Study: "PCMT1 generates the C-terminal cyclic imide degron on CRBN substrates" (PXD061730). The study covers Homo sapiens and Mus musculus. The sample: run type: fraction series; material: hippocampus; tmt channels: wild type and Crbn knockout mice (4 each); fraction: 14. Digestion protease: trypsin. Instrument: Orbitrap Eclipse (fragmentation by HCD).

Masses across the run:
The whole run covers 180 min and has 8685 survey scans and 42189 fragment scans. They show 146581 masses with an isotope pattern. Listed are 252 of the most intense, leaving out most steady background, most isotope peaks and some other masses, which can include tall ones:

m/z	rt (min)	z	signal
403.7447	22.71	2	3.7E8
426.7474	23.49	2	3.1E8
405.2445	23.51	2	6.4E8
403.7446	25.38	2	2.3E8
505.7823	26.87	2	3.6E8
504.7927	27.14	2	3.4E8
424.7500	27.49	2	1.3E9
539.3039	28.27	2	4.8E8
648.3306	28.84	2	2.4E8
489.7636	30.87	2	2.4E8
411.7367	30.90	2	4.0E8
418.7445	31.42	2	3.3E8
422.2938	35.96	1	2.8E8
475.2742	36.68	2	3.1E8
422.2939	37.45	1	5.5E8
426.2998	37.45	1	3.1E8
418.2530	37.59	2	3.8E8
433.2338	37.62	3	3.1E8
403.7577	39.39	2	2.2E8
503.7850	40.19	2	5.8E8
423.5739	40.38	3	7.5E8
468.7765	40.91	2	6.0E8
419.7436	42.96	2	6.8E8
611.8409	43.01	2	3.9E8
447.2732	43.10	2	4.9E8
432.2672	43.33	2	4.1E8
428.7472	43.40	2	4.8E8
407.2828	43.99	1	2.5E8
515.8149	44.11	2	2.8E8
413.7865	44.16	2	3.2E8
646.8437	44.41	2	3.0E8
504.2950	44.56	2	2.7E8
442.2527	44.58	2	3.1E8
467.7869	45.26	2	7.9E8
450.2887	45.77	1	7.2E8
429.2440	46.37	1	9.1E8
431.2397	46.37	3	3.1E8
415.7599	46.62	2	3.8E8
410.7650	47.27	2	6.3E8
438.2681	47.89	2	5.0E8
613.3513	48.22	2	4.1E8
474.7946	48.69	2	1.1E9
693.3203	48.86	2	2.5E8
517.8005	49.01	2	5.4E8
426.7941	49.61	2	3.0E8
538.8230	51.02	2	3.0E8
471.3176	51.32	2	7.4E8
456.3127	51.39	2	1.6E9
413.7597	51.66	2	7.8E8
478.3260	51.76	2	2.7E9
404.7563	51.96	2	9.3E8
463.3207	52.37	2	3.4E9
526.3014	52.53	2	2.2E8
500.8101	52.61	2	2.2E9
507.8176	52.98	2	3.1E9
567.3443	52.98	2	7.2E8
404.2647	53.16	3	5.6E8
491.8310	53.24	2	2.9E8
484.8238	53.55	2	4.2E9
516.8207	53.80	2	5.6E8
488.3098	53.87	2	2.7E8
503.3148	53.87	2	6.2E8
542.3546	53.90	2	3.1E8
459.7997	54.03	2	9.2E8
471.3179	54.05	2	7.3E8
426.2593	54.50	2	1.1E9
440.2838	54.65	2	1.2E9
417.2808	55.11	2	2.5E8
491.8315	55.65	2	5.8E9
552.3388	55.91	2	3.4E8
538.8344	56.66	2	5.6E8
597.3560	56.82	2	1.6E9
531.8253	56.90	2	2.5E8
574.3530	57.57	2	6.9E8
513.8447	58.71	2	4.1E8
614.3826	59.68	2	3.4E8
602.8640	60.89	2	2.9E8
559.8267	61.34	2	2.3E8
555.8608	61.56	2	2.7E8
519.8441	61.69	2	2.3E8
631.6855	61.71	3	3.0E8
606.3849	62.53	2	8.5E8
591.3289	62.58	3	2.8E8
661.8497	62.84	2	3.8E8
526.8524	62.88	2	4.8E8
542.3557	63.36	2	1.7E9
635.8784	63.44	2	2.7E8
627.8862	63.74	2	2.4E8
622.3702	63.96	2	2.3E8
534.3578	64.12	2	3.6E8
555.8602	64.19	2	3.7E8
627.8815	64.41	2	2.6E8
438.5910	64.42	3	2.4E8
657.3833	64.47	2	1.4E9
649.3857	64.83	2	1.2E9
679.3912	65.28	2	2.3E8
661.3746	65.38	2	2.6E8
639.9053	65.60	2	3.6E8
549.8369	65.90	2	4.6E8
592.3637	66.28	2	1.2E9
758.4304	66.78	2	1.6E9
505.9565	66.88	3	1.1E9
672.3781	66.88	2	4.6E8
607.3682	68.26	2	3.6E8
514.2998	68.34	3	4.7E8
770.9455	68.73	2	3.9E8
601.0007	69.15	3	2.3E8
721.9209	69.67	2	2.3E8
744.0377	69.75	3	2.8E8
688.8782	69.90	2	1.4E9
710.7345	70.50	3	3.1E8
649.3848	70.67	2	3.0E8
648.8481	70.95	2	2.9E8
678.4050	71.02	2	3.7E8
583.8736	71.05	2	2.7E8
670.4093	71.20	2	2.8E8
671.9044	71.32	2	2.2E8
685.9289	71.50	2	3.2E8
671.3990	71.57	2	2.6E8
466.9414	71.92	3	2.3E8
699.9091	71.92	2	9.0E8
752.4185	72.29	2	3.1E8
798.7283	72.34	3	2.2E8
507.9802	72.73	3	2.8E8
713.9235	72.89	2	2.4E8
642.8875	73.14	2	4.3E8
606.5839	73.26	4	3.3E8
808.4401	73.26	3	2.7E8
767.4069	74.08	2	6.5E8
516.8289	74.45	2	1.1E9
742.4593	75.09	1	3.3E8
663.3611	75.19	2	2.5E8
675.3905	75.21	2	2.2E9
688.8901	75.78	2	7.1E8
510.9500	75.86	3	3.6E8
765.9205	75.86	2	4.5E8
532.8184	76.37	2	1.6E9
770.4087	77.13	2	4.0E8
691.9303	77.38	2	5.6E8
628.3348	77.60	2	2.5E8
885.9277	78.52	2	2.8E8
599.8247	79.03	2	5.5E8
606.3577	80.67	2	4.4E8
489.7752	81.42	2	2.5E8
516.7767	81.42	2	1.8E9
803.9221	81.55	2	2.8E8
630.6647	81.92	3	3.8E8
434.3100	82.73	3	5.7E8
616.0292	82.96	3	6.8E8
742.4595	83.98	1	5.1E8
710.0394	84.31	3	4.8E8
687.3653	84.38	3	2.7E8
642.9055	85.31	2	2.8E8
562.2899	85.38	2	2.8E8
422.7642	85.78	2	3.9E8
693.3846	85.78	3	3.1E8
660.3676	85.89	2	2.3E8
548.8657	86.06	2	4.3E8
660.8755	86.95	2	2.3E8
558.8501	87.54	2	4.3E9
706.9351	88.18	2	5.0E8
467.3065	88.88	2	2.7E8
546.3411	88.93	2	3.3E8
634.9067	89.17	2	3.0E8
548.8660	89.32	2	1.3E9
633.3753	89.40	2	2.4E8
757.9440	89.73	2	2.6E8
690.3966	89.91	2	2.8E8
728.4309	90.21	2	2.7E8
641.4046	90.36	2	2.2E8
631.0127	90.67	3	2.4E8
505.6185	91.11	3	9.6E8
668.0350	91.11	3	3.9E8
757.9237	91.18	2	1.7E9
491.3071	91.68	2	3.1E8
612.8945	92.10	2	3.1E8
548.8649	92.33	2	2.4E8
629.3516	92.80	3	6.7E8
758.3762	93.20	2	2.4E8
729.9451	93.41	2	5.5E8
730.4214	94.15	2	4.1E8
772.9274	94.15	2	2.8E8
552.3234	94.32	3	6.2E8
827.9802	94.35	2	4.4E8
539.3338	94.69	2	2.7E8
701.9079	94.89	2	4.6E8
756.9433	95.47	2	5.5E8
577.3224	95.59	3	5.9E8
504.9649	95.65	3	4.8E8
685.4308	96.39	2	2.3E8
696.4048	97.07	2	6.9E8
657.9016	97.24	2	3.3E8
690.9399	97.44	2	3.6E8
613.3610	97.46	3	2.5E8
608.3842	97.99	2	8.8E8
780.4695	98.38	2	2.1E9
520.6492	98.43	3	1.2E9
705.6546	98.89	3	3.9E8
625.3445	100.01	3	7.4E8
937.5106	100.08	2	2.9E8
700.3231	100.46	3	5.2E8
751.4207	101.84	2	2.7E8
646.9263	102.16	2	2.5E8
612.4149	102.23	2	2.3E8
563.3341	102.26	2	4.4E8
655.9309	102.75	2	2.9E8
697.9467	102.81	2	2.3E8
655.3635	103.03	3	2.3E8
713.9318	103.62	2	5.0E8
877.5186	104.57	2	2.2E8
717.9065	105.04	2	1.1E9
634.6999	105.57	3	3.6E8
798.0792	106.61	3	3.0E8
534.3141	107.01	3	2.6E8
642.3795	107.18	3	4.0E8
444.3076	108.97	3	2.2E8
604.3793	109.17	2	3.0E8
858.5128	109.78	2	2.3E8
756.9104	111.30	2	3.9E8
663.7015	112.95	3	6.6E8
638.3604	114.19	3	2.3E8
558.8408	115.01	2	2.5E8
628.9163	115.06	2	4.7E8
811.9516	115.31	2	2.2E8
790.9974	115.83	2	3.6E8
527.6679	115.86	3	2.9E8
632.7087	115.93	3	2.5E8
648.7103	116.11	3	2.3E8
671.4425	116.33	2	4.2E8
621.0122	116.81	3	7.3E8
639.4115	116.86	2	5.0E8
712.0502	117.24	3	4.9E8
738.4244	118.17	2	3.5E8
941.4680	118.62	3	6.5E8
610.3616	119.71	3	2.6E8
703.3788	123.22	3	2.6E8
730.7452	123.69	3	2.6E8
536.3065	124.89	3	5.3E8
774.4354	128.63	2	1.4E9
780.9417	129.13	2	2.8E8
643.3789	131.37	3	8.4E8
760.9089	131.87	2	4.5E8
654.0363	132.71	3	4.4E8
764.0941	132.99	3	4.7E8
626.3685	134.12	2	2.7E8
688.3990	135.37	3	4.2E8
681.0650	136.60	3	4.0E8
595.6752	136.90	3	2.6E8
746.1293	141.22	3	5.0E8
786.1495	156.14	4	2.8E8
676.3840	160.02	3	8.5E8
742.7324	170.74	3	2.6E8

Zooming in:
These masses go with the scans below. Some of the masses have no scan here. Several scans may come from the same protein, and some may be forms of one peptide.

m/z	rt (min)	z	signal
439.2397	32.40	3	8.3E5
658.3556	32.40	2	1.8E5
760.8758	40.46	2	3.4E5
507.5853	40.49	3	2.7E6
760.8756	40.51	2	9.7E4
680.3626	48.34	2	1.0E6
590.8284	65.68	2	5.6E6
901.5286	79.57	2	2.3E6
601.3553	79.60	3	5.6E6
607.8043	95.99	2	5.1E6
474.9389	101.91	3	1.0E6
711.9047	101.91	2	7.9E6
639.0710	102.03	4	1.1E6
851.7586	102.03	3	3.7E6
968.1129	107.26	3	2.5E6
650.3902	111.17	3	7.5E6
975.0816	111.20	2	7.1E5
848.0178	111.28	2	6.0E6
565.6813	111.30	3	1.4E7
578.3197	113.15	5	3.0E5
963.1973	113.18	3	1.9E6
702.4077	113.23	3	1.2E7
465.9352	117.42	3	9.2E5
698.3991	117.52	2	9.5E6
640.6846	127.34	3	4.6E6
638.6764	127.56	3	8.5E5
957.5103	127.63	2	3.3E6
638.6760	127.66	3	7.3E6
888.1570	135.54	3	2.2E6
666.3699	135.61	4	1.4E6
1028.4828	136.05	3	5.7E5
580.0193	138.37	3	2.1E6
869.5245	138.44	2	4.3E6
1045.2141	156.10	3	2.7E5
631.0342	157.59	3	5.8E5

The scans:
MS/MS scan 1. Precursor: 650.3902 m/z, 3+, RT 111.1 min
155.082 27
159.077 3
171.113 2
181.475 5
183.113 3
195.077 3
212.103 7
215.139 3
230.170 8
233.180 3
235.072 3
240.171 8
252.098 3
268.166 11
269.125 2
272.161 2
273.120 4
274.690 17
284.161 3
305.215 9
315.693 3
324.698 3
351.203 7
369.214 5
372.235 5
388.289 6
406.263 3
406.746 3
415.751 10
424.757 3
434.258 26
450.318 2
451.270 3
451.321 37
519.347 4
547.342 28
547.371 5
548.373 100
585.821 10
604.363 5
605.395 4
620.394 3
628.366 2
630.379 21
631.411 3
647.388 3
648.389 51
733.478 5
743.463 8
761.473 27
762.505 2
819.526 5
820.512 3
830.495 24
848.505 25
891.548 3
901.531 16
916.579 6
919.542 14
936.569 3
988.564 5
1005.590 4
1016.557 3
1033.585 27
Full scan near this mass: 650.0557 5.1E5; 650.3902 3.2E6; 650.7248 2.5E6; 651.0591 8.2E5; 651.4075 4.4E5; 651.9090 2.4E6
Identified fragments:
y1	451.321
y2	548.373
y2^2	274.690
y4	762.505
y5	819.526
y6	916.579
b1	434.258
b2	547.342
b3	648.389
b4	761.473
b5	848.505
b6	919.542
b7	1033.585
y3-18	631.411
b3-18	630.379
b4-18	743.463
b5-18	830.495
b6-18	901.531
b7-17	1016.557
a1	406.263
a2	519.347
a3	620.394
a4	733.478
a5	820.512
a6	891.548
a7	1005.590
int. PG	155.082
int. SA	159.077
int. GI	171.113
int. NP	212.103
int. LT	215.139
int. PGI	268.166
int. NPG	269.125
int. LSA	272.161
int. SAN	273.120
int. PGIT	369.214
tag ion	305.215
Assignment: [+304.2071]-ELTLSANPGITPK[+304.2071]
Probability correct: 99%

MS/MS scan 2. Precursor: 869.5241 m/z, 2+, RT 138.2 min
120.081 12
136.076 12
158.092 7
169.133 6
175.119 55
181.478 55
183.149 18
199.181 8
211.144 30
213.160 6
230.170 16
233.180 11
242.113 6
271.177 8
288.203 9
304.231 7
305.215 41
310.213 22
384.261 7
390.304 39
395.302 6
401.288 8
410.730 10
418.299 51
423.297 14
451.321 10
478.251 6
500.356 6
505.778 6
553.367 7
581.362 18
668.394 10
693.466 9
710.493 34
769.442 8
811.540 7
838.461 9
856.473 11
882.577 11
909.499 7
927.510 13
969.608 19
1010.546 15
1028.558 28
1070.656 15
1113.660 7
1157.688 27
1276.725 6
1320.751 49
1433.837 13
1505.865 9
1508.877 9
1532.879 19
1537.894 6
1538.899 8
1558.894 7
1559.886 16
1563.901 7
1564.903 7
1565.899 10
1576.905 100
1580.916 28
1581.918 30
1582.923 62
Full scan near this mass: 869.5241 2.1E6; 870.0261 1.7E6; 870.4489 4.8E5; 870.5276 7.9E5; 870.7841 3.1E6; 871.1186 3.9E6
Identified fragments:
y1	175.119
y2	288.203
y3	401.288
y4	500.356
y6	710.493
y7	811.540
y8	882.577
y9	969.608
y10	1070.656
y11	1157.688
y12	1320.751
b1	418.299
b2	581.362
b3	668.394
b4	769.442
b5	856.473
b6	927.510
b7	1028.558
y1-17	158.092
y2-17	271.177
y3-17	384.261
y6-17	693.466
b5-18	838.461
b6-18	909.499
b7-18	1010.546
a1	390.304
a2	553.367
int. PL-28	183.149
int. PL	211.144
int. LV	213.160
int. PLV	310.213
int. PLVL	423.297
immonium Y	136.076
tag ion	305.215
Assignment: [+304.2071]-LYSTSATPLVLLR
Probability correct: 99%

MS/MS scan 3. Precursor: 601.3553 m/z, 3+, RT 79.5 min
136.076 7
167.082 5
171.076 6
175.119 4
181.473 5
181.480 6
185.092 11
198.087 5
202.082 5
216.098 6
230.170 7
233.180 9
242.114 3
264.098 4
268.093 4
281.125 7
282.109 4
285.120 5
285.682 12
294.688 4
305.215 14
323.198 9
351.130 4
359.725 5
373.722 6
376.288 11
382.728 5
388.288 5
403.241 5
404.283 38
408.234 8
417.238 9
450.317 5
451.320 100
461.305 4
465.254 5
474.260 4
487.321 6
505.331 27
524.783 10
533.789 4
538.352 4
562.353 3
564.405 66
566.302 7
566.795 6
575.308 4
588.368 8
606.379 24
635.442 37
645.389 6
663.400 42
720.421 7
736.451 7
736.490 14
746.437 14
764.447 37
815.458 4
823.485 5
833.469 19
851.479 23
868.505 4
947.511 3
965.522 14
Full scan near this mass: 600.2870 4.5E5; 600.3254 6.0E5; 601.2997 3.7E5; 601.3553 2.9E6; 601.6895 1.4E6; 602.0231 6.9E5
Identified fragments:
y1	451.320
y2	564.405
y3	635.442
y4	736.490
b1	404.283
b2	505.331
b3	606.379
b4	663.400
b5	764.447
b6	851.479
b7	965.522
b2-18	487.321
b3-18	588.368
b4-18	645.389
b5-18	746.437
b6-18	833.469
b7-18	947.511
a1	376.288
a5	736.451
a6	823.485
int. NT-18	198.087
int. SN	202.082
int. NT	216.098
tag ion	305.215
Assignment: [+304.2071]-VTTGTSNTTAIK[+304.2071]
Probability correct: 99%

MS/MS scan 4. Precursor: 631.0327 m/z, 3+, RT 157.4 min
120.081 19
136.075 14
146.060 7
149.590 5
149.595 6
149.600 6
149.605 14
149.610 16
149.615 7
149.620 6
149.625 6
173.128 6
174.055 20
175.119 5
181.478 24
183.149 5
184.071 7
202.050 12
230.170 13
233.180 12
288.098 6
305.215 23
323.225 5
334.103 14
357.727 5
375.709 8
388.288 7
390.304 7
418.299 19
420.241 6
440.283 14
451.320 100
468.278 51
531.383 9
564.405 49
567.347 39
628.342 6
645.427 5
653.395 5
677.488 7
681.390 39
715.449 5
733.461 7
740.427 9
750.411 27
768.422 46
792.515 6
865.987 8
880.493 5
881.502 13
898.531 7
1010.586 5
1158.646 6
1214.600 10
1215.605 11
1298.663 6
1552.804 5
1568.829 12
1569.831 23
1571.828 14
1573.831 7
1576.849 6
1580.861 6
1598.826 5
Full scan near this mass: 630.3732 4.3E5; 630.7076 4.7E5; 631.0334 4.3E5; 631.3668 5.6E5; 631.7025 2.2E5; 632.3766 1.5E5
Identified fragments: none made
Assignment: unknown

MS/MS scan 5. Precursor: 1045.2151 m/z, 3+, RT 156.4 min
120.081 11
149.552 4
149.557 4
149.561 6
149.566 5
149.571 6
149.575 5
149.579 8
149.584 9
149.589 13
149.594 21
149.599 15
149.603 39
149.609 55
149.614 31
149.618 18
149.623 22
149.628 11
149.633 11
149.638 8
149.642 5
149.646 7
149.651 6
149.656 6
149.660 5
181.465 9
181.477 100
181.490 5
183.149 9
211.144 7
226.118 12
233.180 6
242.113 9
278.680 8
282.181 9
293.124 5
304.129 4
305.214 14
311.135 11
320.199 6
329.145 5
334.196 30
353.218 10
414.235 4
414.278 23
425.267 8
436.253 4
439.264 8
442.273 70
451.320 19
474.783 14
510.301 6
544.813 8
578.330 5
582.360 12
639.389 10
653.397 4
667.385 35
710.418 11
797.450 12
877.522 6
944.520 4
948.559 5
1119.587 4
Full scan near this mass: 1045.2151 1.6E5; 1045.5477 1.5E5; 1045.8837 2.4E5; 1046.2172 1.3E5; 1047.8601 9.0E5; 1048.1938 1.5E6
Identified fragments:
y1	451.320
y2	582.360
y3	653.397
y4	710.418
y5	797.450
y6	944.520
b1	442.273
b3	667.385
b3^2	334.196
b5	877.522
b5^2	439.264
b6	948.559
b6^2	474.783
b7^2	510.301
b8-18^2	544.813
a1	414.278
a3	639.389
int. SPG	242.113
int. PLA	282.181
int. SSPG	329.145
int. PLAA	353.218
int. PQPL	436.253
int. PQPLAA	578.330
immonium F	120.081
tag ion	305.214
Assignment: [+304.2071]-HPQPLAASFSSPGSSLFSSFSGAMK[+304.2071]
Probability correct: 90%

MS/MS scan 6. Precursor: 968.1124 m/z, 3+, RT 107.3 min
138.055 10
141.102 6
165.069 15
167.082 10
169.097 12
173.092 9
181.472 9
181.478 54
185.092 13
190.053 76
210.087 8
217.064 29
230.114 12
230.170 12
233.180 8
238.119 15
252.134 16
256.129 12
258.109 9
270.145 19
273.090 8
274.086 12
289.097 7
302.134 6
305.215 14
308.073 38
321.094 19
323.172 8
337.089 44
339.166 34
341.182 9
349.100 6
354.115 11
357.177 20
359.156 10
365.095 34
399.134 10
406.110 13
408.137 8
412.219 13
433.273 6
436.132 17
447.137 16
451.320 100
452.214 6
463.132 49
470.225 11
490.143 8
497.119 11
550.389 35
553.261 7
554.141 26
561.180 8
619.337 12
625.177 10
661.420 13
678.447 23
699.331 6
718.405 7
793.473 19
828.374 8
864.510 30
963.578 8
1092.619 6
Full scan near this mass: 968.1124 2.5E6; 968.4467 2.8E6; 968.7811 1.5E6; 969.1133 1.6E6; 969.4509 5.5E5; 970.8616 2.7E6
Identified fragments:
y1	451.320
y2	550.389
y3	678.447
y4	793.473
y5	864.510
y6	963.578
y7	1092.619
b1	190.053
b2	337.089
b3	497.119
b4	554.141
b5	625.177
y3-17	661.420
b2-64	273.090
b4-64	490.143
b5-64	561.180
int. APS-18	238.119
int. PAT-18	252.134
int. APS	256.129
int. PAT	270.145
int. C[+57.0215]GA	289.097
int. TAE	302.134
int. QEV-18	339.166
int. PATA	341.182
int. QEV	357.177
int. ETQ	359.156
int. M[+15.9949]C[+57.0215]G	365.095
int. M[+15.9949]C[+57.0215]GA	436.132
int. PATAE	470.225
tag ion	305.215
Assignment: [+42.0106]-M[+15.9949]M[+15.9949]C[+57.0215]GAPSATMPATAETQEVADQVK[+304.2071]
Probability correct: 99%

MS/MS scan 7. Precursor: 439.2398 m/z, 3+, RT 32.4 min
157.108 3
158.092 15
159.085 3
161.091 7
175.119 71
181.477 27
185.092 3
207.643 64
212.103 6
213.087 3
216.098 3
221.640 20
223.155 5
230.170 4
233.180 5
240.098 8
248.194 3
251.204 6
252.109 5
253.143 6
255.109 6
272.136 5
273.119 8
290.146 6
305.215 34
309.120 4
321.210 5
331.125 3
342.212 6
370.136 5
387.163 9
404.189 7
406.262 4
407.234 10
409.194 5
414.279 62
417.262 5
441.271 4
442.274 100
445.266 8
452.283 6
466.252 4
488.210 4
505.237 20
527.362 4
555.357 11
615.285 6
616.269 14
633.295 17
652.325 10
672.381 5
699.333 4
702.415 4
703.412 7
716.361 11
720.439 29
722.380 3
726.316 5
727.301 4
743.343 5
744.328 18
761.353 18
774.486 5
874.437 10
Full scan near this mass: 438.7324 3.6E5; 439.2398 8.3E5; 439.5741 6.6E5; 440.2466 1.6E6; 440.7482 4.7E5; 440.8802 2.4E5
Identified fragments:
y1	175.119
y2	290.146
y3	404.189
y4	505.237
y5	633.295
y6	761.353
y7	874.437
b1	442.274
b1^2	221.640
b2	555.357
b3^2	342.212
y1-18	157.108
y1-17	158.092
y2-18	272.136
y2-17	273.119
y3-17	387.163
y4-17	488.210
y5-18	615.285
y5-17	616.269
y6-18	743.343
y6-17	744.328
a1	414.279
a2	527.362
int. TN	216.098
int. TND	331.125
tag ion	305.215
Assignment: [+304.2071]-HIQQTNDR
Probability correct: 99%

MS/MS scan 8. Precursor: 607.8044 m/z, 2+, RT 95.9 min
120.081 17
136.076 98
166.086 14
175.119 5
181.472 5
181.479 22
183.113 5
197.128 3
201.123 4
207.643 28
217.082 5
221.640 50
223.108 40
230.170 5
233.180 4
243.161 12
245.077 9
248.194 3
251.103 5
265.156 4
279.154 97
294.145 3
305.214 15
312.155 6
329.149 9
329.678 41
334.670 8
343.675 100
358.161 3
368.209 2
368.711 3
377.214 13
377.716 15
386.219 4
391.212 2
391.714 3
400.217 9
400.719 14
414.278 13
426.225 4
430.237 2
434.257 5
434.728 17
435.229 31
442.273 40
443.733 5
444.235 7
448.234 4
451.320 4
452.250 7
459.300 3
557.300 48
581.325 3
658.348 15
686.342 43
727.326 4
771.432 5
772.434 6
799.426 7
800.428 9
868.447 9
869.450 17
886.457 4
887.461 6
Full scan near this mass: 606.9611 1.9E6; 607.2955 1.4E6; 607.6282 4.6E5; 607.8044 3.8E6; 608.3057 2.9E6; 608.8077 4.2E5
Identified fragments:
y1	166.086
y2	329.149
b1	442.273
b2	557.300
b3	686.342
b4	799.426
b4^2	400.217
b5	886.457
b5^2	443.733
b4-18^2	391.212
b5-18	868.447
b5-18^2	434.728
a1	414.278
a3	658.348
a4	771.432
int. DEL	358.161
immonium F	120.081
immonium Y	136.076
tag ion	305.214
Assignment: [+304.2071]-HDELSYF
Probability correct: 95%

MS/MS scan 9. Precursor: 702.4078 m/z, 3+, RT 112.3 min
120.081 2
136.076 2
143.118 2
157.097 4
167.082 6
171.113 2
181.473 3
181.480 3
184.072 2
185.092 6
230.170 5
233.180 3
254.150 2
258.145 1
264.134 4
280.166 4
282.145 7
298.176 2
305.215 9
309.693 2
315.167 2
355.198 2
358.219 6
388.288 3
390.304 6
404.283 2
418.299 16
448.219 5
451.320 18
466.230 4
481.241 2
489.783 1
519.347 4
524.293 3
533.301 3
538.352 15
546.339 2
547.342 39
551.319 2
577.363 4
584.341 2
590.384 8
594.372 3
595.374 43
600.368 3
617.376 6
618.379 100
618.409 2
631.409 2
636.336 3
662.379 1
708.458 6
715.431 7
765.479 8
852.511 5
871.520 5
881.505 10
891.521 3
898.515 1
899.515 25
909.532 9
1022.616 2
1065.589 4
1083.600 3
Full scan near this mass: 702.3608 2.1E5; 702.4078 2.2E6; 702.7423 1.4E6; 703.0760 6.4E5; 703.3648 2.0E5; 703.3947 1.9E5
Identified fragments:
y1	451.320
y2	538.352
y3	595.374
y4	708.458
y5	765.479
y6	852.511
y7	909.532
y8	1022.616
b1	418.299
b2	547.342
b3	618.379
b4	715.431
b6	899.515
b8	1083.600
y3-18	577.363
y7-18	891.521
b3-18	600.368
b6-18	881.505
b8-18	1065.589
a1	390.304
a2	519.347
a3	590.384
a6	871.520
int. LG-28	143.118
int. PS-28	157.097
int. PS-18	167.082
int. LG	171.113
int. PS	185.092
int. SLG	258.145
int. PPS-18	264.134
int. PSL-18	280.166
int. PPS	282.145
int. PSL	298.176
int. LGSG	315.167
int. PSLG	355.198
int. PPSPS	466.230
tag ion	305.215
Assignment: [+304.2071]-LEAPPSPSLGSGLGSK[+304.2071]
Probability correct: 99%

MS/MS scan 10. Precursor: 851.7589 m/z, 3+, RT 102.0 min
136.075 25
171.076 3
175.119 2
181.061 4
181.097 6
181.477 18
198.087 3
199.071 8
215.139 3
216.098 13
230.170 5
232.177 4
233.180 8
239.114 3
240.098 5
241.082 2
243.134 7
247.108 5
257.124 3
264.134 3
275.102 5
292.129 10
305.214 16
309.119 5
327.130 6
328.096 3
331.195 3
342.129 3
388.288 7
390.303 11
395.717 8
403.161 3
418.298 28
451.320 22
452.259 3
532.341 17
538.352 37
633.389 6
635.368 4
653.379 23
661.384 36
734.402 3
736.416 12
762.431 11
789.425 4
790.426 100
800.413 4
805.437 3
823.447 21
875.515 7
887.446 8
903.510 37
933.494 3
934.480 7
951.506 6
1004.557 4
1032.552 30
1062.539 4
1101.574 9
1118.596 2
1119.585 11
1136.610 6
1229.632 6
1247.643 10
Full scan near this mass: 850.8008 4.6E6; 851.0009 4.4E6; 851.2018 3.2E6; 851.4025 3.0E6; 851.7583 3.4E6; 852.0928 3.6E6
Identified fragments:
y1	451.320
y2	538.352
y3	653.379
y4	800.413
y5	887.446
b1	418.298
b2	532.341
b3	661.384
b4	790.426
b5	903.510
b6	1032.552
b7	1119.585
b8	1247.643
y3-18	635.368
y4-64	736.416
y5-64	823.447
y6-64	951.506
b7-18	1101.574
b8-18	1229.632
a1	390.303
a3	633.389
a4	762.431
a5	875.515
a6	1004.557
int. SQ-18	198.087
int. EL-28	215.139
int. SQ	216.098
int. EL	243.134
int. QQ	257.124
int. QY-28	264.134
int. QY	292.129
immonium Y	136.075
tag ion	305.214
Assignment: [+304.2071]-INEELESQYQQSM[+15.9949]DSK[+304.2071]
Probability correct: 99%

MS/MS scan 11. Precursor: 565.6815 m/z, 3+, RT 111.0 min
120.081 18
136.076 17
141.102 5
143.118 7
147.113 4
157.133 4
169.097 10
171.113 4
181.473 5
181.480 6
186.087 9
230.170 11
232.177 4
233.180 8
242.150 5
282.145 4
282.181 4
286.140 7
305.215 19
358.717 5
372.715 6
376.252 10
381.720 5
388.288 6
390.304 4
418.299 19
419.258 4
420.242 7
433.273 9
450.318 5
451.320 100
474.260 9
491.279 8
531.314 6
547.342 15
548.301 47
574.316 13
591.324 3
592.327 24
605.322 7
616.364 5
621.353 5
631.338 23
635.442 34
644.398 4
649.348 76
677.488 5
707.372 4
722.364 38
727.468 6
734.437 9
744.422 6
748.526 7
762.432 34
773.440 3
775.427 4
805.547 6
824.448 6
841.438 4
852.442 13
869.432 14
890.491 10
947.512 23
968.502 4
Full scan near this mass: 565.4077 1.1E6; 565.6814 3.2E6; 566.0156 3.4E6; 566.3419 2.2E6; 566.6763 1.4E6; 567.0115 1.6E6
Identified fragments:
y1	451.320
y3	635.442
y4	748.526
y5	805.547
b1	376.252
b2	433.273
b3	548.301
b4	649.348
b5	762.432
b6	890.491
b7	947.512
b4-18	631.338
b5-18	744.422
a4	621.353
a5	734.437
int. GI-28	143.118
int. GI	171.113
int. QG	186.087
int. LQ	242.150
tag ion	305.215
Assignment: [+304.2071]-AGDTLQGIALK[+304.2071]
Probability correct: 99%

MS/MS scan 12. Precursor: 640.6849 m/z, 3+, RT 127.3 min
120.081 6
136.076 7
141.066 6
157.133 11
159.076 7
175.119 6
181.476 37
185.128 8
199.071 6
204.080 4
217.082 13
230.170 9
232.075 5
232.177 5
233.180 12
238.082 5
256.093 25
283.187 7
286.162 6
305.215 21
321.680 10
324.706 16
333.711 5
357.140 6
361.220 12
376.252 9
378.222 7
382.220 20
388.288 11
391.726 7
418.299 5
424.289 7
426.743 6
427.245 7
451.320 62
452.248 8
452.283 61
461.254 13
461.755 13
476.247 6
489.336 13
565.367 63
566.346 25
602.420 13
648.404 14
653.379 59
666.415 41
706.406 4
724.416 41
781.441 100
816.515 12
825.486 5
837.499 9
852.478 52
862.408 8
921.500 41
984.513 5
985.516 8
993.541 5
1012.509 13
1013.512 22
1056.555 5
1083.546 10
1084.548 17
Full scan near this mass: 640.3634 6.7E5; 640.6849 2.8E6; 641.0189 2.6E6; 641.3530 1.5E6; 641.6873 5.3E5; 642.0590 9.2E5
Identified fragments:
y1	451.320
y2	566.346
y3	653.379
y4	724.416
y5	837.499
b1	452.283
b2	565.367
b3	666.415
b4	781.441
b5	852.478
b6	1012.509
b7	1083.546
y4-18	706.406
b3-18	648.404
a1	424.289
a6	984.513
int. AS-18	141.066
int. AL-28	157.133
int. AS	159.076
int. AL	185.128
int. TD-18	199.071
int. AC[+57.0215]-28	204.080
int. TD	217.082
int. AC[+57.0215]	232.075
immonium F	120.081
tag ion	305.215
Assignment: [+304.2071]-FLTDAC[+57.0215]ALASDK[+304.2071]
Probability correct: 99%

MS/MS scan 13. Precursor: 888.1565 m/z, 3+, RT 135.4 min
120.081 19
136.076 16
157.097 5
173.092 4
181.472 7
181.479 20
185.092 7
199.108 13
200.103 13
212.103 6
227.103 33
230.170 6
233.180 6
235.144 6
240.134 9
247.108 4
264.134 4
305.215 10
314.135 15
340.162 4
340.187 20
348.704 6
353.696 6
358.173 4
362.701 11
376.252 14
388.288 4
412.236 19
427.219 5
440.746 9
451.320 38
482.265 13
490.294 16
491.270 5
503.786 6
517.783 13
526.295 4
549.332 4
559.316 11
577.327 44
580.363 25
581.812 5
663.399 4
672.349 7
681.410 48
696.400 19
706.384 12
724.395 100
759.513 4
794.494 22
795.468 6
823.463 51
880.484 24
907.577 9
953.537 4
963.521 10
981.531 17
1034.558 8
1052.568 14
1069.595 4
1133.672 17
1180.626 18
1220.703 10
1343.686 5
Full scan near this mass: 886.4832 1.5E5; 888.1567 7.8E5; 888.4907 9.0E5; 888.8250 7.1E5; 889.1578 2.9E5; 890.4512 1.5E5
Identified fragments:
y1	451.320
y2	580.363
y3	681.410
y4	794.494
y5	907.577
y7	1133.672
y8	1220.703
b1	376.252
b2	490.294
b3	577.327
b4	724.395
b5	823.463
b6	880.484
b7	981.531
b8	1052.568
b9	1180.626
b10	1343.686
y3-18	663.399
b3-18	559.316
b4-18	706.384
b7-18	963.521
b8-18	1034.558
a3	549.332
a4	696.400
a5	795.468
a7	953.537
int. VG	157.097
int. TA	173.092
int. SP	185.092
int. PE-28	199.108
int. AQ	200.103
int. PE	227.103
int. SPE	314.135
int. PEL	340.187
int. GTAQ	358.173
int. SPEL	427.219
immonium F	120.081
immonium Y	136.076
tag ion	305.215
Assignment: [+304.2071]-ANSFVGTAQYVSPELLTEK[+304.2071]
Probability correct: 99%

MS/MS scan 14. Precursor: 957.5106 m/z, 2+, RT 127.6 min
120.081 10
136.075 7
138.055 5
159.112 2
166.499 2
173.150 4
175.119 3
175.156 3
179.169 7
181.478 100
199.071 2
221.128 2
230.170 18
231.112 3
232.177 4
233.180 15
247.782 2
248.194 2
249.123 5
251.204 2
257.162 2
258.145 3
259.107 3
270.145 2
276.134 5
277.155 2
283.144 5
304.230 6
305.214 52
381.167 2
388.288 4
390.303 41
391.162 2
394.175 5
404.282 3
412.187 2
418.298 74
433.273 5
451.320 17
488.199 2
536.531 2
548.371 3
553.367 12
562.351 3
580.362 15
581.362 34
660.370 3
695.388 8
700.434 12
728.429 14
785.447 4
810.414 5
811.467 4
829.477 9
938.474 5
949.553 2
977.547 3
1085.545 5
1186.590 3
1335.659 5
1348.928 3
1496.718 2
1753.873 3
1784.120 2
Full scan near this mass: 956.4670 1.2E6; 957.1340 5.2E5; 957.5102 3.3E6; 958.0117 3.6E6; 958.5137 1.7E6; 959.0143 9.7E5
Identified fragments:
y1	451.320
y2	580.362
y3	695.388
y4	810.414
y5	938.474
y6	1085.545
y7	1186.590
y9	1496.718
b1	418.298
b2	581.362
b3	728.429
b4	829.477
y2-18	562.351
b4-18	811.467
a1	390.303
a2	553.367
a3	700.434
int. FT-28	221.128
int. FT-18	231.112
int. FT	249.123
int. FQ	276.134
int. FQD	391.162
int. YFT-18	394.175
int. YFT	412.187
immonium F	120.081
immonium Y	136.075
tag ion	305.214
Assignment: [+304.2071]-LYFTFQDDEK[+304.2071]
Probability correct: 99%

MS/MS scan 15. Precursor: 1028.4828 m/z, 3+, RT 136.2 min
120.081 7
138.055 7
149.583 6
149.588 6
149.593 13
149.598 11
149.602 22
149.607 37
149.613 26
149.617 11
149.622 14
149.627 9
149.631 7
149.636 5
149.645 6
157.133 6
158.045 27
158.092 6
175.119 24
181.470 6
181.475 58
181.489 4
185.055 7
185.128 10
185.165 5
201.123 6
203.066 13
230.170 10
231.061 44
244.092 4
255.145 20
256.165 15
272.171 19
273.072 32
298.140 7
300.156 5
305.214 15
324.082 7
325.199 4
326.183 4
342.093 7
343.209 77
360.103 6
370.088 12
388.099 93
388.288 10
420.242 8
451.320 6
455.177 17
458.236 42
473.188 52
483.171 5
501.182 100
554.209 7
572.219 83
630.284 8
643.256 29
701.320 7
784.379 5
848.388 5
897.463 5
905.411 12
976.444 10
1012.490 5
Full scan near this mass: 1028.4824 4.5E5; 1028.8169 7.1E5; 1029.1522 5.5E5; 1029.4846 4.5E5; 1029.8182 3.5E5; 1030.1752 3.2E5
Identified fragments:
y1	175.119
y2	272.171
y3	343.209
y4	458.236
y6	630.284
y7	701.320
y8	848.388
y9	905.411
y10	976.444
b1	158.045
b2	273.072
b3	388.099
b4	501.182
b5	572.219
b6	643.256
y1-17	158.092
y2-17	255.145
y3-18	325.199
y3-17	326.183
b3-18	370.088
b4-18	483.171
b5-18	554.209
a3	360.103
a4	473.188
int. IA-28	157.133
int. IA	185.128
int. DD-28	203.066
int. DD	231.061
int. AGD	244.092
int. IAA	256.165
int. DIA	300.156
immonium F	120.081
tag ion	305.214
Assignment: [+42.0106]-DDDIAALVVDNGSGMC[+57.0215]K[+304.2071]AGFAGDDAPR
Probability correct: 99%

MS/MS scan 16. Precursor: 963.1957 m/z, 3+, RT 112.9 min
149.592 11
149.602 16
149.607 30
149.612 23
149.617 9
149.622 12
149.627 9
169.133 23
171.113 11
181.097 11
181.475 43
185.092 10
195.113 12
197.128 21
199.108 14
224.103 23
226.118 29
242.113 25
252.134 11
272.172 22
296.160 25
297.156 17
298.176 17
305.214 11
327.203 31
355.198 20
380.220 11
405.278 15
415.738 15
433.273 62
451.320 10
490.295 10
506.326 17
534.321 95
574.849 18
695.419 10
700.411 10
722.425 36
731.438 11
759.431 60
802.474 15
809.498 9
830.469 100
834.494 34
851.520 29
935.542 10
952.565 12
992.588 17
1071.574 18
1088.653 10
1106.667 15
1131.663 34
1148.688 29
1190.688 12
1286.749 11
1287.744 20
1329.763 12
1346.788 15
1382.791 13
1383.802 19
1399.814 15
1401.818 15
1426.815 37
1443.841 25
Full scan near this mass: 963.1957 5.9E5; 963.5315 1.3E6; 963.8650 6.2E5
Identified fragments:
y2	272.172
y7	851.520
y8	952.565
y10	1148.688
y10^2	574.849
y12	1346.788
y13	1443.841
y13^2	722.425
b1	433.273
b2	534.321
b4	759.431
b5	830.469
b8	1071.574
y7-17	834.494
y8-17	935.542
y10-17	1131.663
y12-17	1329.763
y13-17	1426.815
a1	405.278
a2	506.326
a4	731.438
a5	802.474
int. PV-28	169.133
int. GL	171.113
int. TP-18	181.097
int. PS	185.092
int. PP	195.113
int. PV	197.128
int. TP	199.108
int. PSG-18	224.103
int. PQ	226.118
int. PSG	242.113
int. PPT	296.160
int. PQA	297.156
int. TPV	298.176
int. VVQ	327.203
int. PSGL	355.198
tag ion	305.214
Assignment: [+304.2071]-QTPQAPSGLMEPPTPVTPVVQRPR
Probability correct: 90%

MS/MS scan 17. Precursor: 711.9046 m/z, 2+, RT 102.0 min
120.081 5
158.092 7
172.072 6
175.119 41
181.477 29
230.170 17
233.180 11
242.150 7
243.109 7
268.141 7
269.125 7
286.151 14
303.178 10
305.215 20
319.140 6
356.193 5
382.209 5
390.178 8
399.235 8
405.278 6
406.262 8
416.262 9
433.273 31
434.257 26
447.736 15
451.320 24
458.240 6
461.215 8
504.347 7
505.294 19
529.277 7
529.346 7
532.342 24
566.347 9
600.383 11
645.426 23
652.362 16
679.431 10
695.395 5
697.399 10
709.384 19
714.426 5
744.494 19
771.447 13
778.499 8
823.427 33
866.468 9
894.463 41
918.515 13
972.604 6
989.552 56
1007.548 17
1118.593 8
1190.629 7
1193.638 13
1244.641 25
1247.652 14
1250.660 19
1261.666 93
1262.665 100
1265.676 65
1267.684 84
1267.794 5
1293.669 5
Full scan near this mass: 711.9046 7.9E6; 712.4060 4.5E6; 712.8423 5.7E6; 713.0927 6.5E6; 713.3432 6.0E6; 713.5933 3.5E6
Identified fragments:
y1	175.119
y2	303.178
y3	416.262
y4	529.346
y5	600.383
y6	714.426
y7	771.447
y8	918.515
y9	989.552
b1	434.257
b2	505.294
b3	652.362
b4	709.384
b5	823.427
b6	894.463
b7	1007.548
y1-17	158.092
y2-17	286.151
y3-17	399.235
y6-17	697.399
a1	406.262
a6	866.468
int. GNA	243.109
int. FGN	319.140
int. GNAL	356.193
int. AFGN	390.178
immonium F	120.081
tag ion	305.215
Assignment: [+304.2071]-EAFGNALLQR
Probability correct: 99%

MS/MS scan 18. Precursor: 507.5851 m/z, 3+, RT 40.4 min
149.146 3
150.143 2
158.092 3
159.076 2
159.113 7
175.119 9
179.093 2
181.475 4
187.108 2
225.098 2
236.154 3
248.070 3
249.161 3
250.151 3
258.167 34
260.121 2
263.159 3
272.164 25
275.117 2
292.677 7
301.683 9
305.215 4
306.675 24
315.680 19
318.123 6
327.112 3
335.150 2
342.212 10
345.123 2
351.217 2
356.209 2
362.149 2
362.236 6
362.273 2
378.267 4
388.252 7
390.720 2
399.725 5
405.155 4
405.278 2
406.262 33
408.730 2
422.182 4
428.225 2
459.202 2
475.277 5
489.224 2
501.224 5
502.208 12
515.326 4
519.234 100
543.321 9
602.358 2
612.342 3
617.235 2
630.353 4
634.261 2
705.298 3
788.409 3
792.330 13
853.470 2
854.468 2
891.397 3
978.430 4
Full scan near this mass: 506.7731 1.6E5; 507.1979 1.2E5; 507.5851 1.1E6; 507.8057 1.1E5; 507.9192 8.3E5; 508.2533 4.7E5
Identified fragments:
y1	175.119
y2	335.150
y3	422.182
y4	519.234
y4^2	260.121
y5	634.261
y6	705.298
y7	792.330
y8	891.397
y9	978.430
b1	406.262
b2	543.321
b2^2	272.164
b3	630.353
b3^2	315.680
b5^2	408.730
y1-17	158.092
y2-17	318.123
y3-17	405.155
y4-18	501.224
y4-17	502.208
y5-17	617.235
b2-18^2	263.159
b3-18	612.342
b3-18^2	306.675
b4-18^2	356.209
b5-18^2	399.725
a1	378.267
a2	515.326
a3	602.358
int. SA	159.076
int. SV-28	159.113
int. SV	187.108
int. HS	225.098
int. SC[+57.0215]	248.070
int. PSC[+57.0215]-18	327.112
int. PSC[+57.0215]	345.123
tag ion	305.215
Assignment: [+304.2071]-THSVSADPSC[+57.0215]R
Probability correct: 99%

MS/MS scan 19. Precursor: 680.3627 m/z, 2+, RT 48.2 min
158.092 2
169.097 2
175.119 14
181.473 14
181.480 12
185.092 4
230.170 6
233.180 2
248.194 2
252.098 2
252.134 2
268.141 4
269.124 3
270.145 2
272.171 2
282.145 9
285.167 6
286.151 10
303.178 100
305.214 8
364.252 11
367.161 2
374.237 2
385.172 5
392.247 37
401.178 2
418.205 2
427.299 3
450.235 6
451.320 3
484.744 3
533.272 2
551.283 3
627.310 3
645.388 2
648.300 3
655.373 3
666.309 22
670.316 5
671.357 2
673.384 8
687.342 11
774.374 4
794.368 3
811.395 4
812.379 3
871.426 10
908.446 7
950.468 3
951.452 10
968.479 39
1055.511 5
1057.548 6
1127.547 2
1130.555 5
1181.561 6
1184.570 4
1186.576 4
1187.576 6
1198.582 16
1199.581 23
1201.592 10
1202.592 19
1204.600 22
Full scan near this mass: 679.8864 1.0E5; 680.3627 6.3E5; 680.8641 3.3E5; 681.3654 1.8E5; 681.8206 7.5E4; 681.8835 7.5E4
Identified fragments:
y1	175.119
y2	303.178
y3	418.205
y6	687.342
y7	774.374
y8	871.426
y9	968.479
y9^2	484.744
b1	392.247
b4	673.384
b8	1057.548
y1-17	158.092
y2-18	285.167
y2-17	286.151
y3-17	401.178
y6-17	670.316
y9-18	950.468
y9-17	951.452
b4-18	655.373
a1	364.252
a4	645.388
parent-18^2	671.357
int. PA	169.097
int. PS	185.092
int. PAT-18	252.134
int. PAT	270.145
int. PPS	282.145
int. PATD	385.172
int. PPSPA	450.235
int. PPSPAT	551.283
tag ion	305.214
Assignment: [+304.2071]-SPPSPATDQR
Probability correct: 99%

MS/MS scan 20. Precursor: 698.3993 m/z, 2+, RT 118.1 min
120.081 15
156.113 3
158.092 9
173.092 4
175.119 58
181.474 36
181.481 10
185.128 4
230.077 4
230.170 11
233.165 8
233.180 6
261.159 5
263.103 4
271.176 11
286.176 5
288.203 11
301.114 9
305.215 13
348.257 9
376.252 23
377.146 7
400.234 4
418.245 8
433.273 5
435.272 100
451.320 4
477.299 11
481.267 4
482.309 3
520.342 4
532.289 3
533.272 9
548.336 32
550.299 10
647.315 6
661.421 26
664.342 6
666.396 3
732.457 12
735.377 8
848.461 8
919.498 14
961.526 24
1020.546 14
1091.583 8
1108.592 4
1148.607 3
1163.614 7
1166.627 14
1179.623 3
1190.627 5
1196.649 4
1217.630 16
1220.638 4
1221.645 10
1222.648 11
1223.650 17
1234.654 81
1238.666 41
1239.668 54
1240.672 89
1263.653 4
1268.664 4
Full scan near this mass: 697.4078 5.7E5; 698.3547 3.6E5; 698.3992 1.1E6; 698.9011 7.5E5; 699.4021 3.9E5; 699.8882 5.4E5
Identified fragments:
y1	175.119
y2	288.203
y3	435.272
y4	550.299
y5	664.342
y6	735.377
y7	848.461
y8	919.498
y9	1020.546
b1	376.252
b2	477.299
b3	548.336
b4	661.421
b5	732.457
b7	961.526
b8	1108.592
y1-17	158.092
y2-17	271.176
y3-17	418.245
y4-18	532.289
y4-17	533.272
y5-17	647.315
a1	348.257
a3	520.342
int. TA	173.092
int. AL	185.128
int. ND	230.077
int. FL-28	233.165
int. FL	261.159
int. DF	263.103
int. TAL	286.176
int. AND	301.114
int. NDF	377.146
immonium F	120.081
tag ion	305.215
Assignment: [+304.2071]-ATALANDFLR
Probability correct: 99%

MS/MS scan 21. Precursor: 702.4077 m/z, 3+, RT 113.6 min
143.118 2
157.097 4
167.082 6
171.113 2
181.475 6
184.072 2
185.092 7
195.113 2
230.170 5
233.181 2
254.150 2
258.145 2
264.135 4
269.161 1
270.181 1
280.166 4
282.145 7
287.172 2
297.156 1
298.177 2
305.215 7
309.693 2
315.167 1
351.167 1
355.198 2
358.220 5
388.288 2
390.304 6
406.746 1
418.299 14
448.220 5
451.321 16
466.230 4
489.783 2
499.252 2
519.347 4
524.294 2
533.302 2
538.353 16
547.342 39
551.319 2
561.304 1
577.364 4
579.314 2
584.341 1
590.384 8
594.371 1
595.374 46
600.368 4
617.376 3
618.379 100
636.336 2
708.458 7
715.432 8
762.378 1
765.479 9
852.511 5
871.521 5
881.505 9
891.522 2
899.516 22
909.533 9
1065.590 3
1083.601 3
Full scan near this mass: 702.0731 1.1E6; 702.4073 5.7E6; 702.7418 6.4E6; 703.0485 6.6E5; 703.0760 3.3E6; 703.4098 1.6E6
The same precursor as scan 9. Recurring here: scan 9's b8, y1, y2, y3, y4, y5, y6 and y7.
Identified fragments:
y1	451.321
y2	538.353
y3	595.374
y4	708.458
y5	765.479
y6	852.511
y7	909.533
b1	418.299
b2	547.342
b3	618.379
b4	715.432
b6	899.516
b8	1083.601
y3-18	577.364
y7-18	891.522
b3-18	600.368
b6-18	881.505
b8-18	1065.590
a1	390.304
a2	519.347
a3	590.384
a6	871.521
int. LG-28	143.118
int. PS-28	157.097
int. PS-18	167.082
int. LG	171.113
int. PS	185.092
int. PP	195.113
int. SLG	258.145
int. PPS-18	264.135
int. PSL-18	280.166
int. PPS	282.145
int. PSL	298.177
int. LGSG	315.167
int. PSLG	355.198
int. PPSPS	466.230
int. PSLGSG	499.252
int. PPSPSL	579.314
tag ion	305.215
Assignment: [+304.2071]-LEAPPSPSLGSGLGSK[+304.2071]
Probability correct: 99%

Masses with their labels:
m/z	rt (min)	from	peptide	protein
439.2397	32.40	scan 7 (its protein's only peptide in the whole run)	[+304.2071]-HIQQTNDR	Zmiz1 (rests on one peptide)
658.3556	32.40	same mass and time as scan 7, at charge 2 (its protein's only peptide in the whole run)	[+304.2071]-HIQQTNDR	Zmiz1 (rests on one peptide)
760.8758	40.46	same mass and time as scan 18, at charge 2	[+304.2071]-THSVSADPSC[+57.0215]R	Carmil2
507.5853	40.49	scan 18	[+304.2071]-THSVSADPSC[+57.0215]R	Carmil2
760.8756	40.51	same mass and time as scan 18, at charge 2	[+304.2071]-THSVSADPSC[+57.0215]R	Carmil2
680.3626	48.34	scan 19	[+304.2071]-SPPSPATDQR	Carmil2
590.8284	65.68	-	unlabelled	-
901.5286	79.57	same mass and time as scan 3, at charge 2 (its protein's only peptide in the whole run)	[+304.2071]-VTTGTSNTTAIK[+304.2071]	Rbbp5 (rests on one peptide)
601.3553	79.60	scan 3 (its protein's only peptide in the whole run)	[+304.2071]-VTTGTSNTTAIK[+304.2071]	Rbbp5 (rests on one peptide)
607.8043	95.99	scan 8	[+304.2071]-HDELSYF	Cstb
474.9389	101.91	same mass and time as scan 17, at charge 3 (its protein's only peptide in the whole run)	[+304.2071]-EAFGNALLQR	Gskip (rests on one peptide)
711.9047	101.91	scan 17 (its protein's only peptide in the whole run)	[+304.2071]-EAFGNALLQR	Gskip (rests on one peptide)
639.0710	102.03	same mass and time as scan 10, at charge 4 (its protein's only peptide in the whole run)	[+304.2071]-INEELESQYQQSM[+15.9949]DSK[+304.2071]	Smap (rests on one peptide)
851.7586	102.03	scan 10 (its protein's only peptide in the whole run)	[+304.2071]-INEELESQYQQSM[+15.9949]DSK[+304.2071]	Smap (rests on one peptide)
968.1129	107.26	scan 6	[+42.0106]-M[+15.9949]M[+15.9949]C[+57.0215]GAPSATMPATAETQEVADQVK[+304.2071]	Cstb
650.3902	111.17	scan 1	[+304.2071]-ELTLSANPGITPK[+304.2071]	LRRC73
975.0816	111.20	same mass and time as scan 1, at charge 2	[+304.2071]-ELTLSANPGITPK[+304.2071]	LRRC73
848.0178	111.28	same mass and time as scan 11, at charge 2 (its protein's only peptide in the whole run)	[+304.2071]-AGDTLQGIALK[+304.2071]	Lysmd2 (rests on one peptide)
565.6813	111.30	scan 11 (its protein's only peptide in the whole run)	[+304.2071]-AGDTLQGIALK[+304.2071]	Lysmd2 (rests on one peptide)
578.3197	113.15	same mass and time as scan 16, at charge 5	[+304.2071]-QTPQAPSGLMEPPTPVTPVVQRPR	Syn3
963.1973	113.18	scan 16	[+304.2071]-QTPQAPSGLMEPPTPVTPVVQRPR	Syn3
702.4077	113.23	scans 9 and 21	[+304.2071]-LEAPPSPSLGSGLGSK[+304.2071]	Carmil2
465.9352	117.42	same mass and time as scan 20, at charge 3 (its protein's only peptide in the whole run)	[+304.2071]-ATALANDFLR	Cpt1c (rests on one peptide)
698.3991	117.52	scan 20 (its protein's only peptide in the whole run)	[+304.2071]-ATALANDFLR	Cpt1c (rests on one peptide)
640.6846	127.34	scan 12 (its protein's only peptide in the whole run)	[+304.2071]-FLTDAC[+57.0215]ALASDK[+304.2071]	Tlnrd1 (rests on one peptide)
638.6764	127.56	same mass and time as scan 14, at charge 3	[+304.2071]-LYFTFQDDEK[+304.2071]	Pdpk1 (or a close relative)
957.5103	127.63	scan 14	[+304.2071]-LYFTFQDDEK[+304.2071]	Pdpk1 (or a close relative)
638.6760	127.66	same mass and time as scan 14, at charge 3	[+304.2071]-LYFTFQDDEK[+304.2071]	Pdpk1 (or a close relative)
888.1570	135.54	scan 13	[+304.2071]-ANSFVGTAQYVSPELLTEK[+304.2071]	Pdpk1 (or a close relative)
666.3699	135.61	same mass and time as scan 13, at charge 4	[+304.2071]-ANSFVGTAQYVSPELLTEK[+304.2071]	Pdpk1 (or a close relative)
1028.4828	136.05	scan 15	[+42.0106]-DDDIAALVVDNGSGMC[+57.0215]K[+304.2071]AGFAGDDAPR	Actb
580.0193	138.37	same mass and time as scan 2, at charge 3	[+304.2071]-LYSTSATPLVLLR	Coq6
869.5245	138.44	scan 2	[+304.2071]-LYSTSATPLVLLR	Coq6
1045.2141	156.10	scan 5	[+304.2071]-HPQPLAASFSSPGSSLFSSFSGAMK[+304.2071]	Syn3
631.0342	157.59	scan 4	unlabelled	-

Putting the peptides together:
- Scans 5 and 16: 2 peptides of Synapsin-3 (Syn3, Q8JZP2). These scans cover residues 44-92 of its 579 residues.
- Scans 6 and 8: 2 peptides of Cystatin-B (Cstb, Q62426). These scans cover residues 1-24 and 92-98 of its 98 residues.
- Scans 9, 18, 19 and 21: 3 peptides of Capping protein, Arp2/3 and myosin-I linker protein 2 (Carmil2, Q3V3V9). These scans cover residues 1154-1164, 1251-1266 and 1281-1290 of its 1296 residues.
- Scans 13 and 14: 2 peptides of 3-phosphoinositide-dependent protein kinase 1 (Pdpk1, Q9Z2A0). These scans cover residues 148-157 and 242-260 of its 559 residues. Each could also come from a close relative.